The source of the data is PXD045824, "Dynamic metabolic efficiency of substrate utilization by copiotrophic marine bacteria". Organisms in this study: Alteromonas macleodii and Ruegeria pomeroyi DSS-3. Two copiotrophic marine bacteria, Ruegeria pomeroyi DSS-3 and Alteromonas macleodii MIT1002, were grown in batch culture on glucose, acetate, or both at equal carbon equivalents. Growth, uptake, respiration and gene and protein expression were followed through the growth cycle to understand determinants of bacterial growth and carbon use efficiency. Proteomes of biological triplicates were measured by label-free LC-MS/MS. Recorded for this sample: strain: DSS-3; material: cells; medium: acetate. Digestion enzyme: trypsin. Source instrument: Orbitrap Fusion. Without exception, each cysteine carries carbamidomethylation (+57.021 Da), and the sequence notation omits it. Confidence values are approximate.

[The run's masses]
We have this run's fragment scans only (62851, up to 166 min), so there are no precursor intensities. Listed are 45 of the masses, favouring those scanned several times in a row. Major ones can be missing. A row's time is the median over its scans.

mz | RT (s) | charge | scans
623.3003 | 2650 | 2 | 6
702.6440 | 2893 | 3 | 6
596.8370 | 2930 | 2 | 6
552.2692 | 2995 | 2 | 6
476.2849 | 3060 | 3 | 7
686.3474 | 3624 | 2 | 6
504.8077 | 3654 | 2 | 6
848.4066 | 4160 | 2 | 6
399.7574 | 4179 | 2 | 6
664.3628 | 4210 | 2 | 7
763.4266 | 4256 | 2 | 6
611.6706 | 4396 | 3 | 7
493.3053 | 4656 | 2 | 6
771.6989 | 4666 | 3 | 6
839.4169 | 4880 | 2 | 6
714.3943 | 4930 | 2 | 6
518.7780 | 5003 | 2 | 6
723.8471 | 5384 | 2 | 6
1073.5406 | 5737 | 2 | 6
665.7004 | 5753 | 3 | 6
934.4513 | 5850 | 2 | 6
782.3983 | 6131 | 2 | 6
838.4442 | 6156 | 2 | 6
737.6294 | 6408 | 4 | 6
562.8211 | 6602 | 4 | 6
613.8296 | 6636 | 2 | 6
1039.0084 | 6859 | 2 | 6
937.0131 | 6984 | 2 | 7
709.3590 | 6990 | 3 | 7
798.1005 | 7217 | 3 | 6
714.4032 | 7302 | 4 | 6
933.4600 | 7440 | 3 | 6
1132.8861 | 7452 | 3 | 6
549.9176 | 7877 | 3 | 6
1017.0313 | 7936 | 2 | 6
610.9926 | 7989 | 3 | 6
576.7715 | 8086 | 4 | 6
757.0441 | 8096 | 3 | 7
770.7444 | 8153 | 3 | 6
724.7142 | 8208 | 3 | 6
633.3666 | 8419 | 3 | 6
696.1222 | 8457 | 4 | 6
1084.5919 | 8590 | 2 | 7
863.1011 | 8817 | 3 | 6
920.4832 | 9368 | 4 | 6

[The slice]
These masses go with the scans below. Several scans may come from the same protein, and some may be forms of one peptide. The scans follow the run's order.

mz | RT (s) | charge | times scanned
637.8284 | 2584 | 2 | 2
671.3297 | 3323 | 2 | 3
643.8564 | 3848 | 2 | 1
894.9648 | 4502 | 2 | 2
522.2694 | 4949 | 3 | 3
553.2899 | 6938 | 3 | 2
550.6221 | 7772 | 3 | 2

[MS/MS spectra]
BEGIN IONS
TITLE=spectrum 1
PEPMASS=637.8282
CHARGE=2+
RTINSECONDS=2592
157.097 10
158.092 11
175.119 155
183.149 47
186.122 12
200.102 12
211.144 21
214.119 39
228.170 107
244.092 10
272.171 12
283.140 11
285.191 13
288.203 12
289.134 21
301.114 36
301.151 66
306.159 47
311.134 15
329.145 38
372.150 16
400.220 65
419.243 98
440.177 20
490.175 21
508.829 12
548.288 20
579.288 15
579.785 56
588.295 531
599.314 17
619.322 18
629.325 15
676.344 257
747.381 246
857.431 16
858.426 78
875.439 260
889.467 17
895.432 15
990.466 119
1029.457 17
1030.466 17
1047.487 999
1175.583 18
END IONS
Candidate peptides:
  VKGDQAGAEIMR - 99%
Fragment assignments: 158.092 -> y1-NH3 | 175.119 -> y1 | 186.122 -> KG internal | 200.102 -> QA internal | 211.144 -> b2-NH3 | 228.170 -> b2 | 244.092 -> DQ internal | 285.191 -> b3 | 289.134 -> y2-NH3 | 301.114 -> GDQ internal | 301.151 -> KGD internal | 306.159 -> y2 | 329.145 -> AGAE internal | 372.150 -> GDQA internal | 400.220 -> b4 | 419.243 -> y3 | 548.288 -> y4 | 579.288 -> y11-H2O^2 | 579.785 -> y11-NH3^2 | 588.295 -> y11^2 | 599.314 -> b6 | 619.322 -> y5 | 676.344 -> y6 | 747.381 -> y7 | 857.431 -> y8-H2O | 875.439 -> y8 | 990.466 -> y9 | 1030.466 -> y10-NH3 | 1047.487 -> y10 | 1175.583 -> y11

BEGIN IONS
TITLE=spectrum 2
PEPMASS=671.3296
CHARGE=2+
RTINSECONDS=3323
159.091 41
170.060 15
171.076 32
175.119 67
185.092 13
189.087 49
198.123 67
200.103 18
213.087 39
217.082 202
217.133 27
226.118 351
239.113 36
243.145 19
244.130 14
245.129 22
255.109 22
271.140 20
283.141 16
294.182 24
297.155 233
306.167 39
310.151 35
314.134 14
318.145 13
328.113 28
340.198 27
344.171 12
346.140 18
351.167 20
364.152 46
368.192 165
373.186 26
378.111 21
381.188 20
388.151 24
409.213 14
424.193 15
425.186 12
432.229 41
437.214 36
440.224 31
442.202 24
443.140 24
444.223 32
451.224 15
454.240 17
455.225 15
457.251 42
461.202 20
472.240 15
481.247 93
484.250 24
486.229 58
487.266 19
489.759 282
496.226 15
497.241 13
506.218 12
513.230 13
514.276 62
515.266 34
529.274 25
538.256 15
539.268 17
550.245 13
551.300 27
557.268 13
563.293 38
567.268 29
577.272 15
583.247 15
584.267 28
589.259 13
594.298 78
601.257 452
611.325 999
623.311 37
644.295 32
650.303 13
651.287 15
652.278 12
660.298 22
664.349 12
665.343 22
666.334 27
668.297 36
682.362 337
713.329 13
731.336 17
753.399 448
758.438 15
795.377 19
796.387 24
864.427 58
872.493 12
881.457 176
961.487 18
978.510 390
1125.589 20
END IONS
Candidate peptides:
  TDFPQAAPGPGQR - 99%
Fragment assignments: 175.119 -> y1 | 189.087 -> a2 | 198.123 -> PQ-CO internal | 200.103 -> QA internal | 217.082 -> b2 | 217.133 -> FP-CO internal | 226.118 -> PQ internal | 245.129 -> FP internal | 271.140 -> QAA internal | 283.141 -> PGQ internal | 297.155 -> PQA internal | 306.167 -> y6^2 | 346.140 -> b3-H2O | 364.152 -> b3 | 368.192 -> PQAA internal | 373.186 -> FPQ internal | 437.214 -> PGPGQ internal | 440.224 -> y4-NH3 | 444.223 -> FPQA internal | 457.251 -> y4 | 461.202 -> b4 | 481.247 -> y10-NH3^2 | 489.759 -> y10^2 | 497.241 -> y5-NH3 | 514.276 -> y5 | 563.293 -> y11^2 | 589.259 -> b5 | 594.298 -> y6-NH3 | 611.325 -> y6 | 660.298 -> b6 | 682.362 -> y7 | 713.329 -> b7-H2O | 731.336 -> b7 | 753.399 -> y8 | 864.427 -> y9-NH3 | 881.457 -> y9 | 961.487 -> y10-NH3 | 978.510 -> y10

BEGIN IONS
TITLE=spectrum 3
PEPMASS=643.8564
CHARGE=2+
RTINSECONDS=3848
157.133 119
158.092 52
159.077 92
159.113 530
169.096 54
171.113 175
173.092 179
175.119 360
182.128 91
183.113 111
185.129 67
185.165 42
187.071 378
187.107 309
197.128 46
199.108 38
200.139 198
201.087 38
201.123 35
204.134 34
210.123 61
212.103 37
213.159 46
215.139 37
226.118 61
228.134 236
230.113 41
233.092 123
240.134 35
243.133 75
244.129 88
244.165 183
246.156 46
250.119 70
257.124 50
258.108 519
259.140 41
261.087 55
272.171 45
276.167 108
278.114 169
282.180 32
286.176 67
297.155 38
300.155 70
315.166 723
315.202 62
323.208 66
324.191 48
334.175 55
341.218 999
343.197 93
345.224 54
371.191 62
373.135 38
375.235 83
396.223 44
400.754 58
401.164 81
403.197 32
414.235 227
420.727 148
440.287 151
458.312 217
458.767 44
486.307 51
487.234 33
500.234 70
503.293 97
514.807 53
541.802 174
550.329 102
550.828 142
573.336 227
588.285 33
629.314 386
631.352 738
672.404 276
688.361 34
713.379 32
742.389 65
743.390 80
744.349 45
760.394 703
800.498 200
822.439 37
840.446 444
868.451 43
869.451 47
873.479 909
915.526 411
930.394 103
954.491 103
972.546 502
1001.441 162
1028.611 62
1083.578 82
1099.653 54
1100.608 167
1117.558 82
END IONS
Candidate peptides:
  SVQVLEGAQVTR - 99%
Fragment assignments: 158.092 -> y1-NH3 | 159.113 -> a2 | 169.096 -> b2-H2O | 175.119 -> y1 | 187.107 -> b2 | 257.124 -> GAQ internal | 258.108 -> EGA internal | 259.140 -> y2-NH3 | 276.167 -> y2 | 297.155 -> b3-H2O | 300.155 -> LEG internal | 315.166 -> b3 | 371.191 -> LEGA internal | 375.235 -> y3 | 396.223 -> b4-H2O | 414.235 -> b4 | 503.293 -> y4 | 541.802 -> y10-H2O^2 | 631.352 -> y6 | 713.379 -> b7 | 742.389 -> y7-H2O | 760.394 -> y7 | 873.479 -> y8 | 972.546 -> y9 | 1083.578 -> y10-NH3 | 1100.608 -> y10
Likely also present: AVYNPTSDVPPK [z=2] - 171.113 -> b2 | 244.165 -> y2 | 334.175 -> b3 | 341.218 -> y3 | 440.287 -> y4 | 743.390 -> y7 | 840.446 -> y8 | 954.491 -> y9 | 1117.558 -> y10

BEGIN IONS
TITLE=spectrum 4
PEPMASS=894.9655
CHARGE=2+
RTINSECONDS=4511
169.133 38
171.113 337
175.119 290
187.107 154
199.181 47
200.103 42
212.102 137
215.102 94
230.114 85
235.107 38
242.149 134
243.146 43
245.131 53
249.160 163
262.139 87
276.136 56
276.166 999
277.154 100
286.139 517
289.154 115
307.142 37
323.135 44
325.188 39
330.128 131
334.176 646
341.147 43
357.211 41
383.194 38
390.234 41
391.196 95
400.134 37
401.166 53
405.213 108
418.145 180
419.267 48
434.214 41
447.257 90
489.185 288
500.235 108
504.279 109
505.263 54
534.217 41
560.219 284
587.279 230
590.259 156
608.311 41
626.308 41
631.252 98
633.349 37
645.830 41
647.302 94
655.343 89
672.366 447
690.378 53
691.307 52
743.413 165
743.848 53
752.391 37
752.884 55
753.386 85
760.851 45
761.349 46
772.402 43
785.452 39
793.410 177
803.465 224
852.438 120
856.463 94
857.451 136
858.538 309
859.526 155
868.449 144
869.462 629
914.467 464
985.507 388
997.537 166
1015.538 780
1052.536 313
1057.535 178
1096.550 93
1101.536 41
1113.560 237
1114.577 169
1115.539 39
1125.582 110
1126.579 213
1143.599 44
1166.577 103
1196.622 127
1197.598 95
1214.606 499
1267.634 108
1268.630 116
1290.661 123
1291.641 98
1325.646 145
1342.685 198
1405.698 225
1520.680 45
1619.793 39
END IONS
Candidate peptides:
  AVYLQTQAGNAPALDTR - 99%
Fragment assignments: 171.113 -> b2 | 175.119 -> y1 | 276.166 -> y2 | 334.176 -> b3 | 391.196 -> y3 | 405.213 -> YLQ internal | 419.267 -> a4 | 447.257 -> b4 | 504.279 -> y4 | 655.343 -> y6-NH3 | 672.366 -> y6 | 743.413 -> y7 | 857.451 -> y8 | 914.467 -> y9 | 985.507 -> y10 | 1096.550 -> y11-NH3 | 1113.560 -> y11 | 1196.622 -> b12-H2O | 1197.598 -> b12-NH3 | 1214.606 -> b12 | 1267.634 -> b13-H2O | 1268.630 -> b13-NH3 | 1325.646 -> y13-NH3 | 1342.685 -> y13

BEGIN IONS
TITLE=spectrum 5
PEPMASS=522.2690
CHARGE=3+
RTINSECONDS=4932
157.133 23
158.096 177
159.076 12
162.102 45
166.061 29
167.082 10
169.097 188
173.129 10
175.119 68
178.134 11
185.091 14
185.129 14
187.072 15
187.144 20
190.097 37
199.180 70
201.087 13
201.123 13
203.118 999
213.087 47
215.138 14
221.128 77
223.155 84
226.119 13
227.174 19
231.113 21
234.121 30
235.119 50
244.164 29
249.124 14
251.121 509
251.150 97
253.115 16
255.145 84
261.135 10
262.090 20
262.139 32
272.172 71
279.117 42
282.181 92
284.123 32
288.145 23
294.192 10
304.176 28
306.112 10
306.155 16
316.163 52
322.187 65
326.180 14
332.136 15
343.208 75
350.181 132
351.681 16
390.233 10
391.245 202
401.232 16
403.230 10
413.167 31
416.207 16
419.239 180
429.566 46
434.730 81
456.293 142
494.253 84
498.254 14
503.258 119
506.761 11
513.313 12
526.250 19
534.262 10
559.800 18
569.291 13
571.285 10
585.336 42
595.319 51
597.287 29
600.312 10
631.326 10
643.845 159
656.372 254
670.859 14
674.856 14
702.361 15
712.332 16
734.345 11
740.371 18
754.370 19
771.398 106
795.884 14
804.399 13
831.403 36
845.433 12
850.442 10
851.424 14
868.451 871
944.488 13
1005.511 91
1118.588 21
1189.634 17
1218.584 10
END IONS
Candidate peptides:
  FMPALHPDAELAPR - 99%
Fragment assignments: 157.133 -> AL-CO internal | 159.076 -> DA-CO internal | 169.097 -> PA internal | 175.119 -> y1 | 185.091 -> PD-CO internal | 185.129 -> AL internal | 187.072 -> DA internal | 201.087 -> AE internal | 213.087 -> PD internal | 223.155 -> LH-CO internal | 235.119 -> HP internal | 251.121 -> a2 | 251.150 -> LH internal | 255.145 -> y2-NH3 | 272.172 -> y2 | 279.117 -> b2 | 282.181 -> PAL internal | 284.123 -> PDA internal | 322.187 -> ALH internal | 326.180 -> y3-NH3 | 343.208 -> y3 | 413.167 -> PDAE internal | 419.239 -> PALH internal | 429.566 -> y12^3 | 434.730 -> y8^2 | 456.293 -> y4 | 494.253 -> y9-H2O^2 | 503.258 -> y9^2 | 526.250 -> PDAEL internal | 559.800 -> y10^2 | 585.336 -> y5 | 595.319 -> y11^2 | 597.287 -> PDAELA internal | 643.845 -> y12^2 | 656.372 -> y6 | 754.370 -> y7-NH3 | 771.398 -> y7 | 850.442 -> y8-H2O | 851.424 -> y8-NH3 | 868.451 -> y8 | 1005.511 -> y9 | 1118.588 -> y10 | 1189.634 -> y11

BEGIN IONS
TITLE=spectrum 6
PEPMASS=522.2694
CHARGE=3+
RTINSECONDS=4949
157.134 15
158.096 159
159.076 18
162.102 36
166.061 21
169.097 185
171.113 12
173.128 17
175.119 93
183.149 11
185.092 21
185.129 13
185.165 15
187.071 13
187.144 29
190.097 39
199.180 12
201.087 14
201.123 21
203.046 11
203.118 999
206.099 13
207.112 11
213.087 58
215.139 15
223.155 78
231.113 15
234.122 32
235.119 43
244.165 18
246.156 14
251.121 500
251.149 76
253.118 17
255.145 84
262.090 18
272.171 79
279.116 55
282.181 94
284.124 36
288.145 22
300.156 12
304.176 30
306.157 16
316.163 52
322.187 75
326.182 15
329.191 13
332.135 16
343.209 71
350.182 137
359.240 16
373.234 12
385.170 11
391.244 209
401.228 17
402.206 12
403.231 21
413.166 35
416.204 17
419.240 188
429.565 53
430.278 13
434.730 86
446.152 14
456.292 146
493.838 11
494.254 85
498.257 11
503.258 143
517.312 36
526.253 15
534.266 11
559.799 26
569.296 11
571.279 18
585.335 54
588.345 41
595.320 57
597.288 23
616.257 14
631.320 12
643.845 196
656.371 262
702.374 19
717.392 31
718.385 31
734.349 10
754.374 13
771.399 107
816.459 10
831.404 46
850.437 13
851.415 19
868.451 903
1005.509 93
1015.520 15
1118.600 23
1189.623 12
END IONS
The same precursor as scan 5 and at about the same time. The peaks in common include scan 5's y9, y9^2, y10, y10^2, y11, y11^2, y12^2 and y12^3.
Candidate peptides:
  FMPALHPDAELAPR - 99%
Fragment assignments: 157.134 -> AL-CO internal | 159.076 -> DA-CO internal | 169.097 -> PA internal | 175.119 -> y1 | 185.092 -> PD-CO internal | 185.129 -> AL internal | 187.071 -> DA internal | 201.087 -> AE internal | 213.087 -> PD internal | 223.155 -> LH-CO internal | 235.119 -> HP internal | 251.121 -> a2 | 251.149 -> LH internal | 255.145 -> y2-NH3 | 272.171 -> y2 | 279.116 -> b2 | 282.181 -> PAL internal | 284.124 -> PDA internal | 322.187 -> ALH internal | 326.182 -> y3-NH3 | 343.209 -> y3 | 413.166 -> PDAE internal | 419.240 -> PALH internal | 429.565 -> y12^3 | 434.730 -> y8^2 | 456.292 -> y4 | 494.254 -> y9-H2O^2 | 503.258 -> y9^2 | 526.253 -> PDAEL internal | 559.799 -> y10^2 | 585.335 -> y5 | 595.320 -> y11^2 | 597.288 -> PDAELA internal | 631.320 -> PALHPD internal | 643.845 -> y12^2 | 656.371 -> y6 | 754.374 -> y7-NH3 | 771.399 -> y7 | 850.437 -> y8-H2O | 868.451 -> y8 | 1005.509 -> y9 | 1118.600 -> y10 | 1189.623 -> y11

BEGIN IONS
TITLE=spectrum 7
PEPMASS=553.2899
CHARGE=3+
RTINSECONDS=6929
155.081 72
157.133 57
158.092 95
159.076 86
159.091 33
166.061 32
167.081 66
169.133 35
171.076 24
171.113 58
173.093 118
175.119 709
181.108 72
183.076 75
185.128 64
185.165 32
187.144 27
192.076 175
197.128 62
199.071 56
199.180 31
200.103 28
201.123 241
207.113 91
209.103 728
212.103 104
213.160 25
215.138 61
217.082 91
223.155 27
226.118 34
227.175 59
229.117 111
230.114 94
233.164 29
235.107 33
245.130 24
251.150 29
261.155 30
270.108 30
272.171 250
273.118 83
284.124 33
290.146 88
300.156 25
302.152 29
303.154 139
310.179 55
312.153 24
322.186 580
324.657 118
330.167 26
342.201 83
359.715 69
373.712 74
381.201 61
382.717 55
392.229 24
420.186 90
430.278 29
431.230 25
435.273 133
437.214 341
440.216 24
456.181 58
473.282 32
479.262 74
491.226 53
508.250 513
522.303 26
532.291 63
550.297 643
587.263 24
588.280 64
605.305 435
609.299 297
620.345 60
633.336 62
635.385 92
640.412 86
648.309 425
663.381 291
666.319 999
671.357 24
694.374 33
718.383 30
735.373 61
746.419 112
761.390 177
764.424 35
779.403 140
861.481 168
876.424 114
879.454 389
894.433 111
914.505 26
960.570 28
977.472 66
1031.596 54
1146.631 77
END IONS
Candidate peptides:
  AHILDLTDLGTAFDR - 99%
Fragment assignments: 155.081 -> TA-H2O internal | 158.092 -> y1-NH3 | 159.076 -> GT internal | 171.113 -> LG internal | 173.093 -> TA internal | 175.119 -> y1 | 181.108 -> a2 | 187.144 -> LT-CO internal | 197.128 -> LT-H2O internal | 199.071 -> TD-H2O internal | 199.180 -> IL-CO internal | 201.123 -> LD-CO internal | 209.103 -> b2 | 212.103 -> GTA-H2O internal | 215.138 -> LT internal | 217.082 -> TD internal | 223.155 -> HI-CO internal | 227.175 -> IL internal | 229.117 -> LD internal | 230.114 -> GTA internal | 251.150 -> HI internal | 273.118 -> y2-NH3 | 290.146 -> y2 | 312.153 -> DLT-H2O internal | 322.186 -> b3 | 324.657 -> y6-H2O^2 | 330.167 -> DLT internal | 342.201 -> ILD internal | 373.712 -> b7-H2O^2 | 381.201 -> y7-H2O^2 | 382.717 -> b7^2 | 420.186 -> y3-NH3 | 431.230 -> b8-H2O^2 | 435.273 -> b4 | 437.214 -> y3 | 479.262 -> HILD internal | 491.226 -> y4-NH3 | 508.250 -> y4 | 522.303 -> a5 | 532.291 -> b5-H2O | 550.297 -> b5 | 609.299 -> y5 | 635.385 -> a6 | 648.309 -> y6-H2O | 663.381 -> b6 | 666.319 -> y6 | 746.419 -> b7-H2O | 761.390 -> y7-H2O | 764.424 -> b7 | 779.403 -> y7 | 876.424 -> y8-H2O | 879.454 -> b8 | 894.433 -> y8 | 977.472 -> y9-H2O

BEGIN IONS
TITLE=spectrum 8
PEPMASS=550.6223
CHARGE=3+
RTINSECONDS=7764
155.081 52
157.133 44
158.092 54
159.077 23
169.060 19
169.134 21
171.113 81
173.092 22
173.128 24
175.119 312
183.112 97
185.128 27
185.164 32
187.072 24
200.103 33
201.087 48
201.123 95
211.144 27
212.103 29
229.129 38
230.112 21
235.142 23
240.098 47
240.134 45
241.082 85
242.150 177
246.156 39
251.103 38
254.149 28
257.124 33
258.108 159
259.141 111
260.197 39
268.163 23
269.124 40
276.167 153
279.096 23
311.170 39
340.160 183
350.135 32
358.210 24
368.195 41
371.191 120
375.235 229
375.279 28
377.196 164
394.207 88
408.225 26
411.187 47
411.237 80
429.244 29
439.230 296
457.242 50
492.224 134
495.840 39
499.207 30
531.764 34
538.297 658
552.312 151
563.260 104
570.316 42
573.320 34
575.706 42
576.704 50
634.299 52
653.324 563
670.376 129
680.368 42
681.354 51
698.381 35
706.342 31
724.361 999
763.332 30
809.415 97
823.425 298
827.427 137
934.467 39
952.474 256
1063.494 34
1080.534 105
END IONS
Candidate peptides:
  AGAGTVLQEVADYVTR - 99%
Fragment assignments: 158.092 -> y1-NH3 | 159.077 -> GT internal | 171.113 -> VA internal | 173.128 -> TV-CO internal | 175.119 -> y1 | 183.112 -> TV-H2O internal | 187.072 -> AD internal | 200.103 -> b3 | 201.123 -> TV internal | 212.103 -> AGT-H2O internal | 229.129 -> a4 | 230.112 -> AGT internal | 240.098 -> QE-H2O internal | 242.150 -> LQ internal | 251.103 -> DY-CO internal | 257.124 -> b4 | 258.108 -> QE internal | 259.141 -> y2-NH3 | 276.167 -> y2 | 279.096 -> DY internal | 340.160 -> b5-H2O | 350.135 -> ADY internal | 358.210 -> y3-NH3 | 371.191 -> LQE internal | 375.235 -> y3 | 429.244 -> a6 | 439.230 -> b6-H2O | 457.242 -> b6 | 531.764 -> y9-H2O^2 | 538.297 -> y4 | 552.312 -> b7-H2O | 570.316 -> b7 | 653.324 -> y5 | 680.368 -> b8-H2O | 681.354 -> b8-NH3 | 698.381 -> b8 | 706.342 -> y6-H2O | 724.361 -> y6 | 809.415 -> b9-H2O | 823.425 -> y7 | 827.427 -> b9 | 934.467 -> y8-H2O | 952.474 -> y8 | 1063.494 -> y9-NH3 | 1080.534 -> y9

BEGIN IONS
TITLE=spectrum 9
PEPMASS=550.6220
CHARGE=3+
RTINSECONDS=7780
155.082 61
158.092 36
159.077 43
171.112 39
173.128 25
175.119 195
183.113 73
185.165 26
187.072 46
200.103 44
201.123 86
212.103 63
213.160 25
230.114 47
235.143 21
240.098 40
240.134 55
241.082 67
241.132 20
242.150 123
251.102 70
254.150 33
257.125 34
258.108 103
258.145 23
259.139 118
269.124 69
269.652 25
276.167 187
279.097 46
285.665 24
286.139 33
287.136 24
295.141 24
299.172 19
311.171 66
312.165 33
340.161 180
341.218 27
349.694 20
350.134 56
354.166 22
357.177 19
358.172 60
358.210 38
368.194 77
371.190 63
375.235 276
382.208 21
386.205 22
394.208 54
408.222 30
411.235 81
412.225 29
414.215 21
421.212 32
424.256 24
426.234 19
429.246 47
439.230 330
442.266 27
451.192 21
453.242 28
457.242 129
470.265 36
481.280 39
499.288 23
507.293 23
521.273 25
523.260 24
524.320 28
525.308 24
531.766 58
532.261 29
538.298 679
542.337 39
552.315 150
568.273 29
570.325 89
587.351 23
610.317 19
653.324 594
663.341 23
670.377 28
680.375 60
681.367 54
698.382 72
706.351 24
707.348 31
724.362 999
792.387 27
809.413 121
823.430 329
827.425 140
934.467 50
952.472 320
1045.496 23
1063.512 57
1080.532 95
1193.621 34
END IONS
Same precursor as scan 8 and at about the same time. Shared peaks include scan 8's y2, y3, y4, y5, y6, y7, y8 and y9.
Candidate peptides:
  AGAGTVLQEVADYVTR - 99%
Fragment assignments: 158.092 -> y1-NH3 | 159.077 -> GT internal | 171.112 -> VA internal | 173.128 -> TV-CO internal | 175.119 -> y1 | 183.113 -> TV-H2O internal | 185.165 -> VL-CO internal | 187.072 -> AD internal | 200.103 -> b3 | 201.123 -> TV internal | 212.103 -> AGT-H2O internal | 213.160 -> VL internal | 230.114 -> AGT internal | 240.098 -> QE-H2O internal | 240.134 -> GTV-H2O internal | 242.150 -> LQ internal | 251.102 -> DY-CO internal | 257.125 -> b4 | 258.108 -> QE internal | 258.145 -> GTV internal | 259.139 -> y2-NH3 | 269.652 -> y4^2 | 276.167 -> y2 | 279.097 -> DY internal | 286.139 -> VAD internal | 287.136 -> GAGT internal | 340.161 -> b5-H2O | 341.218 -> VLQ internal | 350.134 -> ADY internal | 357.177 -> QEV internal | 358.172 -> b5 | 358.210 -> y3-NH3 | 371.190 -> LQE internal | 375.235 -> y3 | 429.246 -> a6 | 439.230 -> b6-H2O | 442.266 -> TVLQ internal | 457.242 -> b6 | 521.273 -> y4-NH3 | 531.766 -> y9-H2O^2 | 532.261 -> y9-NH3^2 | 538.298 -> y4 | 552.315 -> b7-H2O | 570.325 -> b7 | 653.324 -> y5 | 680.375 -> b8-H2O | 698.382 -> b8 | 706.351 -> y6-H2O | 724.362 -> y6 | 809.413 -> b9-H2O | 823.430 -> y7 | 827.425 -> b9 | 934.467 -> y8-H2O | 952.472 -> y8 | 1063.512 -> y9-NH3 | 1080.532 -> y9 | 1193.621 -> y10

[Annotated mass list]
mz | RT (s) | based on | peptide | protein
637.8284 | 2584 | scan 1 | VKGDQAGAEIMR | L-aspartate oxidase (Q5LNG1)
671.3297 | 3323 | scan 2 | TDFPQAAPGPGQR | L-aspartate oxidase (Q5LNG1)
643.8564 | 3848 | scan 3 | SVQVLEGAQVTR | L-aspartate oxidase (Q5LNG1)
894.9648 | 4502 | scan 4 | AVYLQTQAGNAPALDTR | L-aspartate oxidase (Q5LNG1)
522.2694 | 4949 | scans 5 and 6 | FMPALHPDAELAPR | L-aspartate oxidase (Q5LNG1)
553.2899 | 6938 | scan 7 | AHILDLTDLGTAFDR | L-aspartate oxidase (Q5LNG1)
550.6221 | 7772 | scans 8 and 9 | AGAGTVLQEVADYVTR | L-aspartate oxidase (Q5LNG1)

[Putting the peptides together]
- Scans 1, 2, 3, 4, 5, 6, 7, 8 and 9: 7 peptides of L-aspartate oxidase (SPO3244, Q5LNG1). These scans cover residues 71-86, 90-104, 126-137, 148-159, 267-280, 286-302 and 489-501 of its 516 residues.